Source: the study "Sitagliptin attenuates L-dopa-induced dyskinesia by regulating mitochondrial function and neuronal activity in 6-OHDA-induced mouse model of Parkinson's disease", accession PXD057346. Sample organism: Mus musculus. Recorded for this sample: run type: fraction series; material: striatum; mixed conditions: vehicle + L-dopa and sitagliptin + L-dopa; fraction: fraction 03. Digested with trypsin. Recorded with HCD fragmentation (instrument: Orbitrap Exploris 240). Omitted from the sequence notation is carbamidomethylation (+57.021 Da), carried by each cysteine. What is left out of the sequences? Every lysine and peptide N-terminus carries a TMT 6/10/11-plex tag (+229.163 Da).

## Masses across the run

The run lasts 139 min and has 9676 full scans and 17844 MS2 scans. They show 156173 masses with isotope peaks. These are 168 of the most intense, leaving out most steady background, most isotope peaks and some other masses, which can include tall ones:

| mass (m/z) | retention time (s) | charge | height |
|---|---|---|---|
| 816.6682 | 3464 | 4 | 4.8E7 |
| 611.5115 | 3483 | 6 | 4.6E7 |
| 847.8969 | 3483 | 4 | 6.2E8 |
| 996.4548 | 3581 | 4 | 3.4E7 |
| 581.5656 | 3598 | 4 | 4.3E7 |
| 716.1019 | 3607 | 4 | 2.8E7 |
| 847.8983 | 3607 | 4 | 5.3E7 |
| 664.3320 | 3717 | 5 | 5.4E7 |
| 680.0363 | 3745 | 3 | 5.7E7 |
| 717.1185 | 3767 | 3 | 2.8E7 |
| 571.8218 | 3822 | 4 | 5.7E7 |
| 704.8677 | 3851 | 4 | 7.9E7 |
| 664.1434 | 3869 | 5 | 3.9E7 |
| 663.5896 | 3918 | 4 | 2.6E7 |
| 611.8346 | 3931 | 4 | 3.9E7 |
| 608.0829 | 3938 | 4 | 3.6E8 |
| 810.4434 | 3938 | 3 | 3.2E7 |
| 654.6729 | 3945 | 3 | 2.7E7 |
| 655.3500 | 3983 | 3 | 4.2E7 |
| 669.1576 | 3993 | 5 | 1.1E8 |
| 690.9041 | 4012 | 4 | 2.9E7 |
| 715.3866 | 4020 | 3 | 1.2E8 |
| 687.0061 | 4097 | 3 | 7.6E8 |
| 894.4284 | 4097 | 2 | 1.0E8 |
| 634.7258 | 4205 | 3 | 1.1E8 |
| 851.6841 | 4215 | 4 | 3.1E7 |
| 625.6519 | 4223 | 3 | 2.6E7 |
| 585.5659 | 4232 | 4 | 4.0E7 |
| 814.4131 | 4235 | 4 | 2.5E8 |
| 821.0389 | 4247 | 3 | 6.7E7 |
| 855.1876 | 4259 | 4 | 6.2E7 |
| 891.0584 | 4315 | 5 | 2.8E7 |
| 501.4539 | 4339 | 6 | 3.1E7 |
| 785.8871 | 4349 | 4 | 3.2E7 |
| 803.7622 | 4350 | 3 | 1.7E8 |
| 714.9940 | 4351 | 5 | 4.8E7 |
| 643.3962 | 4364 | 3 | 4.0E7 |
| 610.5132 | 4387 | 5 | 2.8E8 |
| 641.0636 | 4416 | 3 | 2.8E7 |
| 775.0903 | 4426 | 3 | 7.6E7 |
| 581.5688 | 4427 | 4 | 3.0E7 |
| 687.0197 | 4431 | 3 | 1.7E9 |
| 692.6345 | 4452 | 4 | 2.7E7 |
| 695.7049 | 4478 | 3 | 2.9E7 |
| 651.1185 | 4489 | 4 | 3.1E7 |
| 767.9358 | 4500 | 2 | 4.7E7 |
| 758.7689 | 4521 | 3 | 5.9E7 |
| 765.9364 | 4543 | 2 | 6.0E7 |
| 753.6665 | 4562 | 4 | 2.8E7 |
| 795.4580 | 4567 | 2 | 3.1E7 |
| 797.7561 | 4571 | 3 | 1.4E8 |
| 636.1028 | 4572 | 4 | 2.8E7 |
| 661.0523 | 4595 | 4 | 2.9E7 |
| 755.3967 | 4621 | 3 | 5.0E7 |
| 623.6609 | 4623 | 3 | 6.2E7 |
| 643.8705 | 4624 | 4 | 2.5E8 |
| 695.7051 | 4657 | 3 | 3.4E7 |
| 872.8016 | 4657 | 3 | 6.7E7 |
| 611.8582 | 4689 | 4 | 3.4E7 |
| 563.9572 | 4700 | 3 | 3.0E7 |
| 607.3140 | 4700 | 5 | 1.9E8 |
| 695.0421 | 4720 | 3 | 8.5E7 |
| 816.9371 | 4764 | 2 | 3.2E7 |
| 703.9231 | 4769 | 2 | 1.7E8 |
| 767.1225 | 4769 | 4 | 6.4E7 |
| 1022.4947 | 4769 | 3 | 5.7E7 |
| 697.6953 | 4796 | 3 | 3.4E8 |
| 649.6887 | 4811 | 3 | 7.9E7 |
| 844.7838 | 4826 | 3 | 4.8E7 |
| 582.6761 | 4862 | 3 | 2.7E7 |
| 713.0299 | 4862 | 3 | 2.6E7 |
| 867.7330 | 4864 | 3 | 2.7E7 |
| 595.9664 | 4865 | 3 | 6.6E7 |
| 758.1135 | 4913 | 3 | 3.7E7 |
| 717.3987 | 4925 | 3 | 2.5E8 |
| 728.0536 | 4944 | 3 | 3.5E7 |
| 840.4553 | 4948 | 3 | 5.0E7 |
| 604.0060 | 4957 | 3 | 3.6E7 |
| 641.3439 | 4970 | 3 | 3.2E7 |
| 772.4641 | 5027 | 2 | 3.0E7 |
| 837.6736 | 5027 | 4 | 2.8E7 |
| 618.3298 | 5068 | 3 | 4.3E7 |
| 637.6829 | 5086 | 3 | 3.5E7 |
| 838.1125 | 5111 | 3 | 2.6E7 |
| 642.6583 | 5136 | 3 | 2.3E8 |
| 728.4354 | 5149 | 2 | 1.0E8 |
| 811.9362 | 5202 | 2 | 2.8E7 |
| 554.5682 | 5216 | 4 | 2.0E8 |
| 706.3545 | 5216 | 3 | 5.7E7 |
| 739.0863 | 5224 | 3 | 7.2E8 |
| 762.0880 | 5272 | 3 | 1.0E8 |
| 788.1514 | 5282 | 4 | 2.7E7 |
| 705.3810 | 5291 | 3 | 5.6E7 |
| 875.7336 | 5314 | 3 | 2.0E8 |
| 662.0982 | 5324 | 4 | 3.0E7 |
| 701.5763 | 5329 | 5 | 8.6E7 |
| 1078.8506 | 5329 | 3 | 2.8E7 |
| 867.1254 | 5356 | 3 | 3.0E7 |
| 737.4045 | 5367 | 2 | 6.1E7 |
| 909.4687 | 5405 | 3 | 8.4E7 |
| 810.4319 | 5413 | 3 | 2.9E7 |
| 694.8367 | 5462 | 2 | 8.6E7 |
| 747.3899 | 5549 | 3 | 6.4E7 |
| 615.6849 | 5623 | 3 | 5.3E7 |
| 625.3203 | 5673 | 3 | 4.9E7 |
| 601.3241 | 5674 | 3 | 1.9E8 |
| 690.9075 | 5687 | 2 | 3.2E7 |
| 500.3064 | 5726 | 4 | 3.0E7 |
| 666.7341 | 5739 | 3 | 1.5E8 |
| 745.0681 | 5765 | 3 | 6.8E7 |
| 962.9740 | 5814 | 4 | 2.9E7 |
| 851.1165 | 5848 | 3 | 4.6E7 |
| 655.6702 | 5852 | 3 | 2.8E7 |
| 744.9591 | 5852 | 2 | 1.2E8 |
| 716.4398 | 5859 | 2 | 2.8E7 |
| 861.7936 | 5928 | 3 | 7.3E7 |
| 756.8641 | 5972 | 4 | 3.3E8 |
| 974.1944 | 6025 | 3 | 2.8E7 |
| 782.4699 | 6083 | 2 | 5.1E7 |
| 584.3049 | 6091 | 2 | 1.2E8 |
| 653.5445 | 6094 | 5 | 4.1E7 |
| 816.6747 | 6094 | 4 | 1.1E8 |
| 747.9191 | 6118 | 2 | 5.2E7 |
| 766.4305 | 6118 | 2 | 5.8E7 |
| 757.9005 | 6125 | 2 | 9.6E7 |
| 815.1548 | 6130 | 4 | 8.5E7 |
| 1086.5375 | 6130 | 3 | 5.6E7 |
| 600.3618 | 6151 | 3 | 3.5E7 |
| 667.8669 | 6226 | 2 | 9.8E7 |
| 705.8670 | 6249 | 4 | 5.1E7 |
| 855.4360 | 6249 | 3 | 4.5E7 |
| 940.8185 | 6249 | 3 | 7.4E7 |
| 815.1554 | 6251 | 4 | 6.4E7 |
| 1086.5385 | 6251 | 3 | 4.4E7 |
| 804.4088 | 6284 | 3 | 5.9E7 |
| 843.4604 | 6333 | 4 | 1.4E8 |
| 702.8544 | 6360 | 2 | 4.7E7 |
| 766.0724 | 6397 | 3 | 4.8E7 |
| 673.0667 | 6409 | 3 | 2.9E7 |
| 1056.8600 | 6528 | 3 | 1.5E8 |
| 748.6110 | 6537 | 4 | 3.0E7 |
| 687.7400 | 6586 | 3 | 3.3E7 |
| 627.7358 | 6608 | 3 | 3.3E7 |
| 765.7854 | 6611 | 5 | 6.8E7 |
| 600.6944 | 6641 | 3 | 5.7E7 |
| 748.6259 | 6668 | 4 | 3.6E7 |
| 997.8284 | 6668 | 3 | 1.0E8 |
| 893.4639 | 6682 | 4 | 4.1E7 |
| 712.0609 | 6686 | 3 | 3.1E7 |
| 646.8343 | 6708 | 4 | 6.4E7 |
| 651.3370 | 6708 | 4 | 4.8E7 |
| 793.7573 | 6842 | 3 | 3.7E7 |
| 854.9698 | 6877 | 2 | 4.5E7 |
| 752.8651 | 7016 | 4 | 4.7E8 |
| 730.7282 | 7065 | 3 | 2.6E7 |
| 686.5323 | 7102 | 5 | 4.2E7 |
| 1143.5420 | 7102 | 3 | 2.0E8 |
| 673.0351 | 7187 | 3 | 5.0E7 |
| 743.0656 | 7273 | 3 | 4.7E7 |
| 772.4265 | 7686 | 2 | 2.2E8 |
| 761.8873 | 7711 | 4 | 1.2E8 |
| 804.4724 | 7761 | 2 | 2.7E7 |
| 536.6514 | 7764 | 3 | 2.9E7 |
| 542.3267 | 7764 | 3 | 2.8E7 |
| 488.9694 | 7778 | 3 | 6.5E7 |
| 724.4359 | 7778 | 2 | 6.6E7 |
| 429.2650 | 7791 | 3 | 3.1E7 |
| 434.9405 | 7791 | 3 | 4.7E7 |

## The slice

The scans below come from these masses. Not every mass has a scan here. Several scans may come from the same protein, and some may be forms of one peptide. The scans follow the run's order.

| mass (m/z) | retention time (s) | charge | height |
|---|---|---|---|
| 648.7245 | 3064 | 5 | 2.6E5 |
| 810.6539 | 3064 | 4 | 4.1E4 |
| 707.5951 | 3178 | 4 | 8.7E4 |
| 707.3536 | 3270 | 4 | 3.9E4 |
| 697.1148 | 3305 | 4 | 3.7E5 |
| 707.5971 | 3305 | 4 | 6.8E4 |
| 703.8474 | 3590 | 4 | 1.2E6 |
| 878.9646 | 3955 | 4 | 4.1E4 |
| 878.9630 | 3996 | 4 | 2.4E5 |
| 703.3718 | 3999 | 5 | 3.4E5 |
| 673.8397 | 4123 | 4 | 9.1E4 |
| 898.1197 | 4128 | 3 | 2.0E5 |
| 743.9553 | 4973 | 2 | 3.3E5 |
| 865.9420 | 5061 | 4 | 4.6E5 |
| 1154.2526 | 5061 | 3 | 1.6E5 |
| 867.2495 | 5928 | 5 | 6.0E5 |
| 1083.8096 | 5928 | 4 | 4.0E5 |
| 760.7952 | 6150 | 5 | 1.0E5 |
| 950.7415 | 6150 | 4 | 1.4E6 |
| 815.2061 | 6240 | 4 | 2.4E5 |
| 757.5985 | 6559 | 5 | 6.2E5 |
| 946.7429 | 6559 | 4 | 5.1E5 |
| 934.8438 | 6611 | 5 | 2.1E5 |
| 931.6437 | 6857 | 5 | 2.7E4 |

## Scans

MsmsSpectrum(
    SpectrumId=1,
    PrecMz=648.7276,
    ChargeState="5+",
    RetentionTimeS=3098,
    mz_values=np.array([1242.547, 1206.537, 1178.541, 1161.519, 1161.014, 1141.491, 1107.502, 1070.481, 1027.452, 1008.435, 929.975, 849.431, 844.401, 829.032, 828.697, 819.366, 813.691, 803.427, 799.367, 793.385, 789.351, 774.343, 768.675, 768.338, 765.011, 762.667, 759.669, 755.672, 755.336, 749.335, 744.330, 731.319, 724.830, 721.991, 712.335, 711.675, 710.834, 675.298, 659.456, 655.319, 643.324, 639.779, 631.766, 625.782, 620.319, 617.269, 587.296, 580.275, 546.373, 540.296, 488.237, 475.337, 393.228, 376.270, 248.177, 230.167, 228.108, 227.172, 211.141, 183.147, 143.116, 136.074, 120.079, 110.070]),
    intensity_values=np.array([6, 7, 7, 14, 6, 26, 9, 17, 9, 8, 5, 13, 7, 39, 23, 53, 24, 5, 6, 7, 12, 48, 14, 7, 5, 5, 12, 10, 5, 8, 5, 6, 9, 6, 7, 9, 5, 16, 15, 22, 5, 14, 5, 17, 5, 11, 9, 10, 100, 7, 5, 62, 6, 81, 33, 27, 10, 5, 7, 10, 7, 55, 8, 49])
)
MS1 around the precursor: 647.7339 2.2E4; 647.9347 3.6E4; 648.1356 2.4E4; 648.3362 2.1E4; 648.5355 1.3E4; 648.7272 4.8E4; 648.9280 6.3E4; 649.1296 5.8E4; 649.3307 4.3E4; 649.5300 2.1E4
Sequence: YFDGSGGNNHAVEHYRETGYPLAVK - fairly high
Source protein: Ubiquitin carboxyl-terminal hydrolase 5 (Usp5, P56399)
Ions assigned: Imm-H 110.07, Imm-F 120.08, Imm-Y 136.07, int. PL-CO 183.15, int. PL 211.14, cleaved tag 230.17, y1 376.27, b1 393.23, y2 475.34, b2 540.30, y3 546.37, b10++ 639.78, b3 655.32, y4 659.46, b11++ 675.30, b4 712.34, b12++ 724.83, b18+++ 755.34, b18+++ M+1 755.67, b19+++ 774.34, b13++ 789.35, b5 799.37, b20+++ 828.70, b20+++ M+1 829.03, b8 1027.45, b9 1141.49, b19++ 1161.01, b19++ M+1 1161.52, b20++ 1242.55

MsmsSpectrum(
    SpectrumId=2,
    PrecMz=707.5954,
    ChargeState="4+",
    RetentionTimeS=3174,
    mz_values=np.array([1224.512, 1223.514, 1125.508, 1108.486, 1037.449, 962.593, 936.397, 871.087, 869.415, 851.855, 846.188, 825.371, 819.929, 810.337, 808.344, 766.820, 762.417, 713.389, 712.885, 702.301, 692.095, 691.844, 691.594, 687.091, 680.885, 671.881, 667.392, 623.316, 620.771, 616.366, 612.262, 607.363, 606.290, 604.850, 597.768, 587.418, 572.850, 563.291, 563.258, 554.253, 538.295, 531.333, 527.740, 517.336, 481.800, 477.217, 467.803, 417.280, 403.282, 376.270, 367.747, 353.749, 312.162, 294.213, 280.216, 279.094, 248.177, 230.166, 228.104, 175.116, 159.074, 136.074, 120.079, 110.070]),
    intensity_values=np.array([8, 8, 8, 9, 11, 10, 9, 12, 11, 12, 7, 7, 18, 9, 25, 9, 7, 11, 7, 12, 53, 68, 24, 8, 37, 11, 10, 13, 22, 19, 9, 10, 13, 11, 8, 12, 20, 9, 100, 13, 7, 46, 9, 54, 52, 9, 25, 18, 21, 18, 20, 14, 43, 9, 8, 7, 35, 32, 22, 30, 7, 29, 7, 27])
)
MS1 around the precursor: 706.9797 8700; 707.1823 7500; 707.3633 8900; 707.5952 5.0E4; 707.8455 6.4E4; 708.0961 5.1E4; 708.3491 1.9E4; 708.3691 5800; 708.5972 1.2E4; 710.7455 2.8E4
Sequence: KFVEVM[+15.9949]SEYN[+0.9840]ATQSDYRER - high
Source protein: Syntaxin-1A (Stx1a, O35526)
Ions assigned: Imm-F 120.08, Imm-Y 136.07, y1 175.12, cleaved tag 230.17, int. YN[+0.9840] 279.09, b1++ 294.21, y4++ 312.16, b2++ 367.75, b3++ 417.28, y7++ 477.22, b4++ 481.80, y8++ 527.74, b5++ 531.33, y9-H2O++ 554.25, y9++ 563.26, b1 587.42, b6++ 604.85, y4-NH3 606.29, y10-NH3++ 612.26, y10++ 620.77, y4 623.32, precursor-CH4SO++++ 691.59, precursor-CH4SO++++ M+1 691.84, precursor-CH4SO++++ M+2 692.10, y11++ 702.30, b8++ 712.89, b8++ M+1 713.39, y12++ 766.82, y6-NH3 808.34, y13++ 810.34, y6 825.37, y7-NH3 936.40, b4 962.59, y8-NH3 1037.45, y9-NH3 1108.49, y9 1125.51, y10-NH3 1223.51, y10-NH3 M+1 1224.51

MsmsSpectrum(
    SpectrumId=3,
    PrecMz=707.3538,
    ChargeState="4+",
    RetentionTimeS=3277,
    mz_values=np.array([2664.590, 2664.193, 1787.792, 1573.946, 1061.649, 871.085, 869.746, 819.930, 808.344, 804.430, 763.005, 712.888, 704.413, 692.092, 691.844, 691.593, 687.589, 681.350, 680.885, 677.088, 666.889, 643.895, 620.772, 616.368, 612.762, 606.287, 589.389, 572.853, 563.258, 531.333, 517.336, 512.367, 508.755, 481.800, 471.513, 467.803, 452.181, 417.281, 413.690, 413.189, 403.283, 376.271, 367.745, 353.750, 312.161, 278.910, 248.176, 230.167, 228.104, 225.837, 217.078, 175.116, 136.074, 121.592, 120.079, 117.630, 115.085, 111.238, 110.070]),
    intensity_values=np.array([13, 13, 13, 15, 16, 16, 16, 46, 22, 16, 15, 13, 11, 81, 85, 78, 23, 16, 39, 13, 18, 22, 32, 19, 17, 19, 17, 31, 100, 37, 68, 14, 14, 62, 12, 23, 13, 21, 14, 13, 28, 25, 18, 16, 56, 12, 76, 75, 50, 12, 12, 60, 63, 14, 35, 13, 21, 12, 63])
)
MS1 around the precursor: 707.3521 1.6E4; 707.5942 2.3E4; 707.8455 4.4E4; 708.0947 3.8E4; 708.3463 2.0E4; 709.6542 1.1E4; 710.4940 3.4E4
Compared with scan 2, the neutral mass is about 0.97 Da lighter. The peaks in common include scan 2's b2++, b3++, b4++, b5++, b8++, y1, y4++ and y9++.
Sequence: KFVEVM[+15.9949]SEYNATQSDYRER - fairly high
Source protein: Syntaxin-1A (Stx1a, O35526)
Ions assigned: Imm-F 120.08, Imm-Y 136.07, y1 175.12, cleaved tag 230.17, y4++ 312.16, b2++ 367.75, y6++ 413.19, b3++ 417.28, b4++ 481.80, b5++ 531.33, y9++ 563.26, y4-NH3 606.29, b8++ 712.89, y6-NH3 808.34, b5 1061.65

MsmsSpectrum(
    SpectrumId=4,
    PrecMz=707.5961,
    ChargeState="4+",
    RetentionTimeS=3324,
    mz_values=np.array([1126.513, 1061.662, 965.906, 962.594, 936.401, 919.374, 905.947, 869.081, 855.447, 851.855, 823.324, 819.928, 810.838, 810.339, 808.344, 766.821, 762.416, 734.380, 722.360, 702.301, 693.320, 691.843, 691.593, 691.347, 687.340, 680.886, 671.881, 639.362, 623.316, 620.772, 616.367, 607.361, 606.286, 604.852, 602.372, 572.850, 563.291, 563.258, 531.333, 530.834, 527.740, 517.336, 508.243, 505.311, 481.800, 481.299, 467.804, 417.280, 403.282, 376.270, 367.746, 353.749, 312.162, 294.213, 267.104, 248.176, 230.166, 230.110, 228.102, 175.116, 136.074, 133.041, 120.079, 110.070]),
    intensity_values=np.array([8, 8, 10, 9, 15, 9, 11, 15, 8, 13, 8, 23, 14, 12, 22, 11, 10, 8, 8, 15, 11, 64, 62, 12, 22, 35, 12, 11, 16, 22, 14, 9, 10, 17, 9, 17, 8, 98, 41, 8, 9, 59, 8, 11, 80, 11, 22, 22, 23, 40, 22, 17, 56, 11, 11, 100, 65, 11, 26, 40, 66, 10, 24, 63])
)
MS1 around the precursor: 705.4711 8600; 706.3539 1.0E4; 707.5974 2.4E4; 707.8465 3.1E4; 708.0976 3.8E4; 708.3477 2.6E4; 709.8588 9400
Same precursor as scan 2, but 2 min later. Recurring here: scan 2's y4, y4++, y8++, y9++, y10++, y11++, y12++ and y13++.
Sequence: KFVEVM[+15.9949]SEYN[+0.9840]ATQSDYRER - high
Source protein: Syntaxin-1A (Stx1a, O35526)
Ions assigned: Imm-F 120.08, Imm-Y 136.07, y1 175.12, int. TQ 230.11, cleaved tag 230.17, b1++ 294.21, y4++ 312.16, b2++ 367.75, b3++ 417.28, b4++ 481.80, y8++ 527.74, b5++ 531.33, y9++ 563.26, b6++ 604.85, y4-NH3 606.29, y10++ 620.77, y4 623.32, b7-H2O++ 639.36, precursor-CH4SO++++ 691.59, precursor-CH4SO++++ M+1 691.84, y11++ 702.30, y12++ 766.82, y6-NH3 808.34, y13++ 810.34, y13++ M+1 810.84, y7-NH3 936.40, b4 962.59, b5 1061.66

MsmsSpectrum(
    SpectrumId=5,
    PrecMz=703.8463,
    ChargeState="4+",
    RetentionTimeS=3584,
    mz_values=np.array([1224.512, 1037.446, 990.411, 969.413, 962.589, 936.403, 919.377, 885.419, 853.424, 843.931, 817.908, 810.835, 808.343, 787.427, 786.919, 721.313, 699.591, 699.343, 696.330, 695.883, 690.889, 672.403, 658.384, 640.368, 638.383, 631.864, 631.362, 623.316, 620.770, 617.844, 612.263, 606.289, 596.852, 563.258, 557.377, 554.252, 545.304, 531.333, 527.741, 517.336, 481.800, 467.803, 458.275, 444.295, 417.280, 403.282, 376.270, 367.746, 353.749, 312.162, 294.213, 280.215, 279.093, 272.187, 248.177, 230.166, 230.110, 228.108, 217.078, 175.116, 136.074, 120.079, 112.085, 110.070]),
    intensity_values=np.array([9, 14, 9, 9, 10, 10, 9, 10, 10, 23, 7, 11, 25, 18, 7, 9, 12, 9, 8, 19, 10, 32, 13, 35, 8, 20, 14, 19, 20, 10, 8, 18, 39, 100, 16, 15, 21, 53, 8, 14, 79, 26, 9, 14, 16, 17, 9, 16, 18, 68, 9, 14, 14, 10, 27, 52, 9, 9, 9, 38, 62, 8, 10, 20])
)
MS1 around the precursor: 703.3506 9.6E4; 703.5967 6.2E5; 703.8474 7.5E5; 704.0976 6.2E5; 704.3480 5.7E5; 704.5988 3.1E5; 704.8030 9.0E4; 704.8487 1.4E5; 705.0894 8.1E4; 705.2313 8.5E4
Sequence: KFVEVMSEYN[+0.9840]ATQSDYRER isolated at M+1 - fairly high
Source protein: Syntaxin-1A (Stx1a, O35526)
Ions assigned: Imm-R-NH3 112.09, Imm-F 120.08, Imm-Y 136.07, y1 175.12, int. SE 217.08, int. TQ 230.11, cleaved tag 230.17, int. YN[+0.9840] 279.09, b1++ 294.21, y4++ 312.16, b2++ 367.75, b3++ 417.28, b4++ 481.80, y8++ 527.74, b5++ 531.33, y9-H2O++ 554.25, y9++ 563.26, b6++ 596.85, y4-NH3 606.29, y10-NH3++ 612.26, y10++ 620.77, y4 623.32, b7-H2O++ 631.36, b7-H2O++ M+1 631.86, b7++ 640.37, b8-H2O++ 695.88, precursor-NH3++++ 699.34, precursor-NH3++++ M+1 699.59, y5-NH3 721.31, y6-NH3 808.34, b10++ 843.93, y7-NH3 936.40, b4 962.59, y8-NH3 1037.45

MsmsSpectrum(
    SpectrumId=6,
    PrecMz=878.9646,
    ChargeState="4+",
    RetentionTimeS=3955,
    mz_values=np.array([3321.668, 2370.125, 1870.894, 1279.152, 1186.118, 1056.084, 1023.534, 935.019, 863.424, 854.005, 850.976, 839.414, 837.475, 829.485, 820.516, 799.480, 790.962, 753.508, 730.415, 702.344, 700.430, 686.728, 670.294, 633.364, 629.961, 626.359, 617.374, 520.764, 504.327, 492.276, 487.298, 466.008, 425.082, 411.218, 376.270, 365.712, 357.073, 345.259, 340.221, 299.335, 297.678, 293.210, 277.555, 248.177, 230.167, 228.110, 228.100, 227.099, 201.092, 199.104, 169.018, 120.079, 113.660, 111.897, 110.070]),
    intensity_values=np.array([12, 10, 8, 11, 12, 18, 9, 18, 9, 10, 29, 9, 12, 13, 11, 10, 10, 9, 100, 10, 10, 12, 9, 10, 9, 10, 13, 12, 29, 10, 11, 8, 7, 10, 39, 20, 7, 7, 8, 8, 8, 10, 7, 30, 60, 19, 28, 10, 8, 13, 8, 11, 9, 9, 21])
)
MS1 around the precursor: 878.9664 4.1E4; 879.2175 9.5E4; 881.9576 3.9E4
Sequence: LGHGLLSGEYSKPALESGDGEQVPEQK - fairly high
Source protein: Ubiquitin carboxyl-terminal hydrolase 5 (Usp5, P56399)
Ions assigned: Imm-H 110.07, cleaved tag 230.17, b4++ 297.68, y4++ 365.71, y1 376.27, int. PALE 411.22, y2-NH3 487.30, y2 504.33, y3 633.36, y4 730.42, b6 820.52, y5 829.49, b12++ 850.98, b14++ 935.02, b16++ 1056.08

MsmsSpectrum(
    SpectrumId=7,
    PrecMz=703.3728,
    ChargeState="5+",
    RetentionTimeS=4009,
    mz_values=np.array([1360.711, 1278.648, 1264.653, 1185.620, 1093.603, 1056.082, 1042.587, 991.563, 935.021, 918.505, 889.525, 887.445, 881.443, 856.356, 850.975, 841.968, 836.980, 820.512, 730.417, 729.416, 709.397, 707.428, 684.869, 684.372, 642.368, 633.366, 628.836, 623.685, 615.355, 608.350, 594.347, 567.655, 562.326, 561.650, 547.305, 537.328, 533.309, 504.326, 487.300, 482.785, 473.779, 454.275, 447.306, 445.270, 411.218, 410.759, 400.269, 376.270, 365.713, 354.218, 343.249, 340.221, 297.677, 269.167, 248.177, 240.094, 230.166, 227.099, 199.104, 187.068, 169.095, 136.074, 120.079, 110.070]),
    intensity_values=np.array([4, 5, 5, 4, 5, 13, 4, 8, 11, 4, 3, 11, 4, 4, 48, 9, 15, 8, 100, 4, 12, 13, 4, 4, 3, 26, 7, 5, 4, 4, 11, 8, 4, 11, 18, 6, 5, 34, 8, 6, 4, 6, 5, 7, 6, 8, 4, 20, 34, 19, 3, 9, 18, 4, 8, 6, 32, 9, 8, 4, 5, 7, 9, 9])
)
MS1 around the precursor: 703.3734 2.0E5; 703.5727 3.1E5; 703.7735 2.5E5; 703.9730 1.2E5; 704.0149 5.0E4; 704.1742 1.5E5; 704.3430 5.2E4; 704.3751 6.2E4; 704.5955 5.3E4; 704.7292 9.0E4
The same neutral mass as scan 6, in a different charge state. Recurring here: scan 6's b12++, b14++, b16++, y1, y2, y3, y4 and y4++.
Sequence: LGHGLLSGEYSKPALESGDGEQVPEQK - high
Source protein: Ubiquitin carboxyl-terminal hydrolase 5 (Usp5, P56399)
Ions assigned: Imm-H 110.07, Imm-Y 136.07, int. PA 169.10, int. GE 187.07, int. PE-CO 199.10, int. PE 227.10, cleaved tag 230.17, b3++ 269.17, b4++ 297.68, b1 343.25, b5++ 354.22, y4++ 365.71, y1 376.27, b2 400.27, b6++ 410.76, int. PALE 411.22, b7-H2O++ 445.27, b7++ 454.28, b8-H2O++ 473.78, b8++ 482.79, y2-NH3 487.30, y2 504.33, b3 537.33, b9++ 547.31, b12+++ 567.66, b4 594.35, int. YSK 608.35, y3-H2O 615.36, b14+++ 623.69, b10++ 628.84, y3 633.37, b5 707.43, y4 730.42, b6 820.51, b12-H2O++ 841.97, b12++ 850.98, b7-H2O 889.53, b14++ 935.02, b15++ 991.56, b16++ 1056.08, b9 1093.60, b19++ 1185.62, b21++ 1278.65

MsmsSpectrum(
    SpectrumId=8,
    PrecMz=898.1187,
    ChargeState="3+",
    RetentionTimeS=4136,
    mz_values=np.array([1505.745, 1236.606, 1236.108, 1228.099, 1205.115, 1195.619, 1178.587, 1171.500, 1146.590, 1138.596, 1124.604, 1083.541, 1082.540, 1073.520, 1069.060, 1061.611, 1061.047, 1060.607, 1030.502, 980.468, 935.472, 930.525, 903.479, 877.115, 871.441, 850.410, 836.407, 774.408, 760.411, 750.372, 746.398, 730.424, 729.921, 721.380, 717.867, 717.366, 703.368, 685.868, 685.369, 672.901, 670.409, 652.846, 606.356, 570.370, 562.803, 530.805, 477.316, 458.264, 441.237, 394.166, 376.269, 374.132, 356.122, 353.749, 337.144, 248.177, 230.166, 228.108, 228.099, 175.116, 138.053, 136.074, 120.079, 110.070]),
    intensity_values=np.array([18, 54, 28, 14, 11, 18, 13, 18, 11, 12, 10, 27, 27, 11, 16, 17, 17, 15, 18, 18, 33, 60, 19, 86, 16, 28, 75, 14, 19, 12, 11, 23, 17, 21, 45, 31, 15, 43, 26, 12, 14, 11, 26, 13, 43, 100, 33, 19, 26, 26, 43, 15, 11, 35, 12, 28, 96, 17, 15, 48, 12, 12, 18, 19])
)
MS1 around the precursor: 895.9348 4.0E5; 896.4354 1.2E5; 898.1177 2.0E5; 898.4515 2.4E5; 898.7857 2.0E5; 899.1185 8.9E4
Sequence: KFM[+15.9949]QDPM[+15.9949]EIFVDDETK - high
Source protein: Spliceosome RNA helicase Ddx39b (Ddx39b, Q9Z1N5)
Ions assigned: Imm-F 120.08, cleaved tag 230.17, int. PM[+15.9949]E-H2O 356.12, int. PM[+15.9949]E 374.13, y1 376.27, y2 477.32, b5++ 562.80, y3 606.36, y4-H2O 703.37, y4 721.38, y5 836.41, y6 935.47, b5-CH4SO 1060.61, b5-CH4SO M+1 1061.61, y7 1082.54, y7 M+1 1083.54, b5 1124.60, y8-NH3 1178.59, y8 1195.62

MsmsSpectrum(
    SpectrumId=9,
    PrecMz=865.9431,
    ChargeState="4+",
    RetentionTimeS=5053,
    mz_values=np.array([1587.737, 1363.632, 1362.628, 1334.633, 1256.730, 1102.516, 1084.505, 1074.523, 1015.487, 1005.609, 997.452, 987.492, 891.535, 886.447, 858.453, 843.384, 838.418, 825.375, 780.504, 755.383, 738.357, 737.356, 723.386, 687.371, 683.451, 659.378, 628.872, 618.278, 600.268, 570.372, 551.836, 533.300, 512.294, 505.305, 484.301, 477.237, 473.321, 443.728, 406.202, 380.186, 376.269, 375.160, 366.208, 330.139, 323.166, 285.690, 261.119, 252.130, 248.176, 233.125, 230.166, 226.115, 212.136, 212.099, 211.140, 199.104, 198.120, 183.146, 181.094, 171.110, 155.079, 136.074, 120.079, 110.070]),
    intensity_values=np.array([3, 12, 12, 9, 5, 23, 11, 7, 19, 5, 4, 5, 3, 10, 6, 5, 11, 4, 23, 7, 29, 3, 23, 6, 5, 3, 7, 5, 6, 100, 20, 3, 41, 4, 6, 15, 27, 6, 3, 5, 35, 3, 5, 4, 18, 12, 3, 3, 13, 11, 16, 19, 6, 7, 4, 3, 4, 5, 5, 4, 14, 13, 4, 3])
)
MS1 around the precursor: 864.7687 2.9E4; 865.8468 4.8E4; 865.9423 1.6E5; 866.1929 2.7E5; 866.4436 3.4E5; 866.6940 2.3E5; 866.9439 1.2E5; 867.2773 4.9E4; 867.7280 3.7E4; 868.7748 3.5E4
Sequence: GPQPNYESPYPGAPTFGSQPGPPQPLPPK - fairly high
Source protein: MKIAA0079 protein (Sec24c, Q80U83)
Ions assigned: Imm-F 120.08, Imm-Y 136.07, int. PG 155.08, int. PT-CO 171.11, int. PT-H2O 181.09, int. PL-CO 183.15, int. PQ-CO 198.12, int. PT 199.10, int. PL 211.14, int. PN 212.10, int. PQ 226.12, cleaved tag 230.17, int. PY-CO 233.13, int. PGP 252.13, int. PY 261.12, y3++ 285.69, int. PQP 323.17, int. PNY 375.16, y1 376.27, int. QPGP 380.19, y2 473.32, int. PGPPQ 477.24, a3 484.30, b3 512.29, int. PPQPL 533.30, y8++ 551.84, y3 570.37, int. PQPNY 600.27, int. PTFGSQ 618.28, y10++ 628.87, y4 683.45, b5 723.39, y5 780.50, a6 858.45, b6 886.45, y6-NH3 891.54, a7 987.49, y7 1005.61, b7 1015.49, a8 1074.52, b8-H2O 1084.51, b8 1102.52, y10 1256.73, a10 1334.63, b10 1362.63, b10 M+1 1363.63, b13 1587.74

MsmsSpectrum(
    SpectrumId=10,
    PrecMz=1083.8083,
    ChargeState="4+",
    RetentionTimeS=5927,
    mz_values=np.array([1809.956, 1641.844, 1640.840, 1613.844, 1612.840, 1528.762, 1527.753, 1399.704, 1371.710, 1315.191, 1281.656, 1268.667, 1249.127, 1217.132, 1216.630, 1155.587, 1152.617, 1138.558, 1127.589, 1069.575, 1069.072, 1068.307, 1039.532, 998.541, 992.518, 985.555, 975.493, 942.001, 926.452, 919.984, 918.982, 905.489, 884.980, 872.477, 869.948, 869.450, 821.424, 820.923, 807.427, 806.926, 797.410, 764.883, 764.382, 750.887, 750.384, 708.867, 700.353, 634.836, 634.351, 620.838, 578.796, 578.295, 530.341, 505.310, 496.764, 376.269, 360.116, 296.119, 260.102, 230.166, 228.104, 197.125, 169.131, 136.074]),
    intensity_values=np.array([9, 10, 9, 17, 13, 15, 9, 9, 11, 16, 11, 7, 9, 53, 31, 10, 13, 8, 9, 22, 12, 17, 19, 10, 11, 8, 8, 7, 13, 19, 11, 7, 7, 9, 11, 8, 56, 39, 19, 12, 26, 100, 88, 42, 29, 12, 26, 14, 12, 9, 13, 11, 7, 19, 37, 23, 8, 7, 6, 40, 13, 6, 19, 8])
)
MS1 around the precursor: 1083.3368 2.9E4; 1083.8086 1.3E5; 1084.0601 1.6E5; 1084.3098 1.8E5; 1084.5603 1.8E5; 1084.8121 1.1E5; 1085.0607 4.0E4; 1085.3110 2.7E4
Sequence: YTQRVDYIMQLPVPM[+15.9949]DAALNKEELLEYEEK - high
Source protein: Ubiquitin carboxyl-terminal hydrolase 5 (Usp5, P56399)
Ions assigned: Imm-Y 136.07, int. PV-CO 169.13, int. PV 197.13, cleaved tag 230.17, int. MQ 260.10, int. PM[+15.9949]D 360.12, y1 376.27, b6++ 496.76, y2 505.31, b7++ 578.30, b7++ M+1 578.80, y3 634.35, b8++ 634.84, b9++ 700.35, b10++ 764.38, b10++ M+1 764.88, y4 797.41, b11++ 820.92, b11++ M+1 821.42, b12++ 869.45, b12++ M+1 869.95, b13++ 918.98, y5 926.45, b6-NH3 975.49, b6 992.52, y6 1039.53, y14++ 1069.07, y14++ M+1 1069.58, a7 1127.59, b7-NH3 1138.56, y7 1152.62, b7 1155.59, b8 1268.67, y8 1281.66, a9 1371.71, b9 1399.70, b10 1527.75, b10 M+1 1528.76, a11 1612.84, a11 M+1 1613.84, b11 1640.84, b11 M+1 1641.84

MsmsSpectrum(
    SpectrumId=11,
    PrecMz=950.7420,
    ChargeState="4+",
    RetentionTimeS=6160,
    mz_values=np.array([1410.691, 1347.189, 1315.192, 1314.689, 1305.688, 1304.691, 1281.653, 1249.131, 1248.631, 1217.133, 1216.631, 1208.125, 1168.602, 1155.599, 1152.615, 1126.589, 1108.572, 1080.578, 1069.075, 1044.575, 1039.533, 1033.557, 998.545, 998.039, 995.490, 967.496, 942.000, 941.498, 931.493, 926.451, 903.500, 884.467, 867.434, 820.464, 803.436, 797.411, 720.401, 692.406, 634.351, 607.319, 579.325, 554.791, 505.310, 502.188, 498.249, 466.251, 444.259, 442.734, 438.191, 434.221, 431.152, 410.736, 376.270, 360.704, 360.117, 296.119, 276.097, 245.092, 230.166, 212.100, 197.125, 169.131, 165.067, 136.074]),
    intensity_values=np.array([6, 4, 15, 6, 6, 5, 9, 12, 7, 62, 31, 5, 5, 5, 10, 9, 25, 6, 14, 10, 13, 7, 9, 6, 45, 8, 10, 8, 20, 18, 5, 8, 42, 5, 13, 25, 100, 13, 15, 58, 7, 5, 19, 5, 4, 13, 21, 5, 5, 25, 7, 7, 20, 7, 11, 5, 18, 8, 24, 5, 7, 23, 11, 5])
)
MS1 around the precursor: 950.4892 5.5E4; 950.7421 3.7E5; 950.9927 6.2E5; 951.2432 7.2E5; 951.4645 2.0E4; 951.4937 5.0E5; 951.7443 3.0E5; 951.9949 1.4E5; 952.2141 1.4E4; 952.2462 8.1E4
Against scan 10, the neutral mass is about 532.27 Da lighter. The peaks in common include that scan's y2, y3, y4, y5, y6, y7, y8 and y14++. Shifted by that mass: that scan's b9 to 867.43 (b5 here), b10 to 995.49 (b6 here), b11 to 1108.57 (b7 here).
Sequence: VDYIM[+15.9949]QLPVPM[+15.9949]DAALNKEELLEYEEK - high
Source protein: Ubiquitin carboxyl-terminal hydrolase 5 (Usp5, P56399)
Ions assigned: Imm-Y 136.07, int. PV-CO 169.13, int. PV 197.13, cleaved tag 230.17, int. PM[+15.9949] 245.09, int. M[+15.9949]Q 276.10, int. PM[+15.9949]D 360.12, y1 376.27, int. PM[+15.9949]DA 431.15, b2 444.26, int. PM[+15.9949]DAA 502.19, y2 505.31, a3 579.33, b3 607.32, y3 634.35, a4 692.41, b4 720.40, y4 797.41, b5-CH4SO 803.44, b5 867.43, y5 926.45, b6-CH4SO 931.49, y11++ 941.50, y11++ M+1 942.00, a6 967.50, b6 995.49, y12++ 998.04, y12++ M+1 998.55, y13++ 1033.56, y6 1039.53, b7-CH4SO 1044.58, y14++ 1069.08, a7 1080.58, b7 1108.57, y15++ 1126.59, y7 1152.62, y17-CH4SO++ 1216.63, y17-CH4SO++ M+1 1217.13, y17++ 1248.63, y17++ M+1 1249.13, y8 1281.65, b9 1304.69, b9 M+1 1305.69, y9 1410.69

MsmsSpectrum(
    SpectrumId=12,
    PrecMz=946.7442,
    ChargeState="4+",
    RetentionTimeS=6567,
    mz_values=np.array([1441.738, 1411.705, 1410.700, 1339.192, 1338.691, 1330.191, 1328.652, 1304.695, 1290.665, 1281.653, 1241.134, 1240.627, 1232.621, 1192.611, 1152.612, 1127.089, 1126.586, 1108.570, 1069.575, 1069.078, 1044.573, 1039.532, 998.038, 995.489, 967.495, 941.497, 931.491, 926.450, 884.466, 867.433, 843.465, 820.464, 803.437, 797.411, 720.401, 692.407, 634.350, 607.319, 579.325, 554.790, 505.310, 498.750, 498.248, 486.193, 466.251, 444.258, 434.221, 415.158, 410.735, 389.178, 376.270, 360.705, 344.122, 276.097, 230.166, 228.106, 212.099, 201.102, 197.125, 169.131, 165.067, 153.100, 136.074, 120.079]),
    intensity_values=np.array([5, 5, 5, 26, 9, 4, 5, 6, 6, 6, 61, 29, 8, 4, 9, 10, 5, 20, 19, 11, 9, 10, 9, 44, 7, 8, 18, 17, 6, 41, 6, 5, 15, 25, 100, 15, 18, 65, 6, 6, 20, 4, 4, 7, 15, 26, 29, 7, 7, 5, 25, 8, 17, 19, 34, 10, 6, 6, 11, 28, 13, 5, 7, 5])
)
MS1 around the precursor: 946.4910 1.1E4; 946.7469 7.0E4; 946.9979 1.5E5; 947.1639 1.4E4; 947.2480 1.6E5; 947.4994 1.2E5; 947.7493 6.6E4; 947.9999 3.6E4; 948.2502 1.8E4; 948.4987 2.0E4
Against scan 11, the neutral mass is about 15.99 Da lighter. The peaks in common include that scan's y6, y7, y8, y9, y11++, y12++, y14++ and y15++. Moved by the same mass, divided by the ion's charge: scan 11's y17++ to 1240.63.
Sequence: VDYIM[+15.9949]QLPVPMDAALNKEELLEYEEK - high
Source protein: Ubiquitin carboxyl-terminal hydrolase 5 (Usp5, P56399)
Ions assigned: Imm-Y 136.07, int. PV-CO 169.13, int. PV 197.13, cleaved tag 230.17, int. M[+15.9949]Q 276.10, int. PMD 344.12, y1 376.27, int. IM[+15.9949]Q 389.18, int. PMDA 415.16, b2 444.26, int. PMDAA 486.19, y2 505.31, a3 579.33, b3 607.32, y3 634.35, a4 692.41, b4 720.40, y4 797.41, b5-CH4SO 803.44, b5 867.43, y5 926.45, b6-CH4SO 931.49, y11++ 941.50, a6 967.50, b6 995.49, y12++ 998.04, y6 1039.53, b7-CH4SO 1044.57, y14++ 1069.08, y14++ M+1 1069.58, b7 1108.57, y15++ 1126.59, y15++ M+1 1127.09, y7 1152.61, y17++ 1240.63, y17++ M+1 1241.13, y8 1281.65, b9 1304.70, y19++ 1338.69, y19++ M+1 1339.19, y9 1410.70, y9 M+1 1411.71

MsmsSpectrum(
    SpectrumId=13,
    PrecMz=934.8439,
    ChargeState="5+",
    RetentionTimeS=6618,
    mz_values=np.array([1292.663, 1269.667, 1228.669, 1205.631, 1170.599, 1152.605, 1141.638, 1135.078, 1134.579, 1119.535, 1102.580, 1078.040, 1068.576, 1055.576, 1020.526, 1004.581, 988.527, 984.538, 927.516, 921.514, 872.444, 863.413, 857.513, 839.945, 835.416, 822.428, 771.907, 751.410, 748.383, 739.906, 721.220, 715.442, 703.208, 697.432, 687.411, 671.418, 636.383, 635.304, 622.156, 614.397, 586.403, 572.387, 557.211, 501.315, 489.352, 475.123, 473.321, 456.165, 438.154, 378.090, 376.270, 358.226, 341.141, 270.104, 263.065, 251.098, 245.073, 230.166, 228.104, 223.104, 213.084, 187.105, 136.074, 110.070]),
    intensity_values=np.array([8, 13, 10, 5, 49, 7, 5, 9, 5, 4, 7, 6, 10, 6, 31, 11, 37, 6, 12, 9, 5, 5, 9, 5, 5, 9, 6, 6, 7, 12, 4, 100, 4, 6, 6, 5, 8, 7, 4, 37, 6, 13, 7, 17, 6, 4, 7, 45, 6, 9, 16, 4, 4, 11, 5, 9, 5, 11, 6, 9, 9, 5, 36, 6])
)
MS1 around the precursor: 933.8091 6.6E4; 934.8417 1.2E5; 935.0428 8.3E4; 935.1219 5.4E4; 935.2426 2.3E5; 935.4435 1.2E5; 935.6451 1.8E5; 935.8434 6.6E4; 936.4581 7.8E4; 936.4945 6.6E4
Sequence: LGTITPDGADVYSYDEDDM[+15.9949]VLDPSLAEHLSHFGIDM[+15.9949]LK - high
Source protein: Ubiquitin carboxyl-terminal hydrolase 5 (Usp5, P56399)
Ions assigned: Imm-H 110.07, Imm-Y 136.07, int. PD 213.08, int. YS-CO 223.10, cleaved tag 230.17, int. DE 245.07, int. YS 251.10, int. DM[+15.9949] 263.07, int. PDG 270.10, int. PDGA 341.14, y1 376.27, int. DDM[+15.9949] 378.09, int. PDGAD 456.17, a3 473.32, int. DEDD 475.12, y2 489.35, b3 501.32, y3-CH4SO 572.39, a4 586.40, b4 614.40, int. PSLAEH 635.30, y3 636.38, y4-CH4SO 687.41, b5-H2O 697.43, b5 715.44, y11-CH4SO++ 739.91, y4 751.41, y11++ 771.91, y6-CH4SO 857.51, y6 921.51, b7 927.52, b8 984.54, y16-CH4SO++ 988.53, y7-CH4SO 1004.58, y16++ 1020.53, b9 1055.58, y7 1068.58, y17++ 1078.04, y18-CH4SO++ 1102.58, y18++ 1134.58, y18++ M+1 1135.08, y8-CH4SO 1141.64, b10 1170.60, y8 1205.63, y9-CH4SO 1228.67, b11 1269.67, y9 1292.66

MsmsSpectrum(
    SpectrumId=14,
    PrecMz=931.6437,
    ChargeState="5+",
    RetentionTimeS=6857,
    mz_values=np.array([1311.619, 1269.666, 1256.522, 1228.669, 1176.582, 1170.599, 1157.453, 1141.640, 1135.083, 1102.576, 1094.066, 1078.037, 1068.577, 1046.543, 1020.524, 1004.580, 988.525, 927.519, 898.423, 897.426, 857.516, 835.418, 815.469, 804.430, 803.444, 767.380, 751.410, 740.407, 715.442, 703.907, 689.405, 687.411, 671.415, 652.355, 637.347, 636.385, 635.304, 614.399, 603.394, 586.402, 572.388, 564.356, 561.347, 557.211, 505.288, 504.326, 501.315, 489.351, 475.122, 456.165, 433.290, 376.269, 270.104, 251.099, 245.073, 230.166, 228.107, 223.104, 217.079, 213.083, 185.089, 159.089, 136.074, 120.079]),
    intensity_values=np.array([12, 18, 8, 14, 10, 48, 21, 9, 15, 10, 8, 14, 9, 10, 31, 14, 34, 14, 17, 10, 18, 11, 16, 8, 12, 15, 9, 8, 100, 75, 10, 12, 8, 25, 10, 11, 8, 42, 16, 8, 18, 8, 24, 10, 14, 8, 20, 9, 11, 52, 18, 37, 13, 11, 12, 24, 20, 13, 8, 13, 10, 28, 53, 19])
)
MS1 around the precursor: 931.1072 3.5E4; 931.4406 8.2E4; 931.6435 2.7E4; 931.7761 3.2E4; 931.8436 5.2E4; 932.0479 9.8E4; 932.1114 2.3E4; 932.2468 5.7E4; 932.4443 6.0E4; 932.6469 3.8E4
Against scan 13, this peptide measures about 16.00 Da lighter. The peaks in common include scan 13's b11, y1, y2, y3, y4, y7, y16++ and y17++.
Sequence: LGTITPDGADVYSYDEDDMVLDPSLAEHLSHFGIDM[+15.9949]LK - fairly high
Source protein: Ubiquitin carboxyl-terminal hydrolase 5 (Usp5, P56399)
Ions assigned: Imm-F 120.08, Imm-Y 136.07, cleaved tag 230.17, int. PDG 270.10, y1 376.27, int. PDGAD 456.17, int. DEDD 475.12, y2 489.35, b3 501.32, y3-CH4SO 572.39, a4 586.40, b4 614.40, int. PSLAEH 635.30, y3 636.39, y4-CH4SO 687.41, b5 715.44, y4 751.41, y6-CH4SO 857.52, b7 927.52, y16-CH4SO++ 988.53, y7-CH4SO 1004.58, y16++ 1020.52, y7 1068.58, y17++ 1078.04, y8-CH4SO 1141.64, b10 1170.60, y9-CH4SO 1228.67, b11 1269.67

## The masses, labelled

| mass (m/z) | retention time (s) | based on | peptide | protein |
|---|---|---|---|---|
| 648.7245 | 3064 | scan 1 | YFDGSGGNNHAVEHYRETGYPLAVK | Usp5 |
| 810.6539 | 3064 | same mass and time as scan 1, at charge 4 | YFDGSGGNNHAVEHYRETGYPLAVK | Usp5 |
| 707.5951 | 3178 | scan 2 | KFVEVM[+15.9949]SEYN[+0.9840]ATQSDYRER | Stx1a |
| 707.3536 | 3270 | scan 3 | KFVEVM[+15.9949]SEYNATQSDYRER | Stx1a |
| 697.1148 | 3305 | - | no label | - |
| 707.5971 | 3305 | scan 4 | KFVEVM[+15.9949]SEYN[+0.9840]ATQSDYRER | Stx1a |
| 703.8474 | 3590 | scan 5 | KFVEVMSEYN[+0.9840]ATQSDYRER isolated at M+1 | Stx1a |
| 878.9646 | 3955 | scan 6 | LGHGLLSGEYSKPALESGDGEQVPEQK | Usp5 |
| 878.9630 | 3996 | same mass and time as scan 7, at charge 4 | LGHGLLSGEYSKPALESGDGEQVPEQK | Usp5 |
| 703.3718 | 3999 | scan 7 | LGHGLLSGEYSKPALESGDGEQVPEQK | Usp5 |
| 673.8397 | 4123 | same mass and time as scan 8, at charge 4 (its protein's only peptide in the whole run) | KFM[+15.9949]QDPM[+15.9949]EIFVDDETK | Ddx39b (rests on one peptide) |
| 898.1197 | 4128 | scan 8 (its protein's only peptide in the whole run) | KFM[+15.9949]QDPM[+15.9949]EIFVDDETK | Ddx39b (rests on one peptide) |
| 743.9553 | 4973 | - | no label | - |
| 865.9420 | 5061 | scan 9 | GPQPNYESPYPGAPTFGSQPGPPQPLPPK | Sec24c |
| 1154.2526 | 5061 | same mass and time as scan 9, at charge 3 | GPQPNYESPYPGAPTFGSQPGPPQPLPPK | Sec24c |
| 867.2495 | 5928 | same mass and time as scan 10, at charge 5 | YTQRVDYIMQLPVPM[+15.9949]DAALNKEELLEYEEK | Usp5 |
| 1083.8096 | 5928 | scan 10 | YTQRVDYIMQLPVPM[+15.9949]DAALNKEELLEYEEK | Usp5 |
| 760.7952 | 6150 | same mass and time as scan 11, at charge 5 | VDYIM[+15.9949]QLPVPM[+15.9949]DAALNKEELLEYEEK | Usp5 |
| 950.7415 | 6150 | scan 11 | VDYIM[+15.9949]QLPVPM[+15.9949]DAALNKEELLEYEEK | Usp5 |
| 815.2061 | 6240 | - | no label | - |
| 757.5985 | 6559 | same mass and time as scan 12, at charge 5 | VDYIM[+15.9949]QLPVPMDAALNKEELLEYEEK | Usp5 |
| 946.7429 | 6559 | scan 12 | VDYIM[+15.9949]QLPVPMDAALNKEELLEYEEK | Usp5 |
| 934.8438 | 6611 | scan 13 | LGTITPDGADVYSYDEDDM[+15.9949]VLDPSLAEHLSHFGIDM[+15.9949]LK | Usp5 |
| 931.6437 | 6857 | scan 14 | LGTITPDGADVYSYDEDDMVLDPSLAEHLSHFGIDM[+15.9949]LK | Usp5 |

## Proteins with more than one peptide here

- Scans 1, 6, 7, 10, 11, 12, 13 and 14: 5 peptides of Ubiquitin carboxyl-terminal hydrolase 5 (Usp5, P56399). These scans cover residues 223-285, 380-406 and 479-508 of its 858 residues.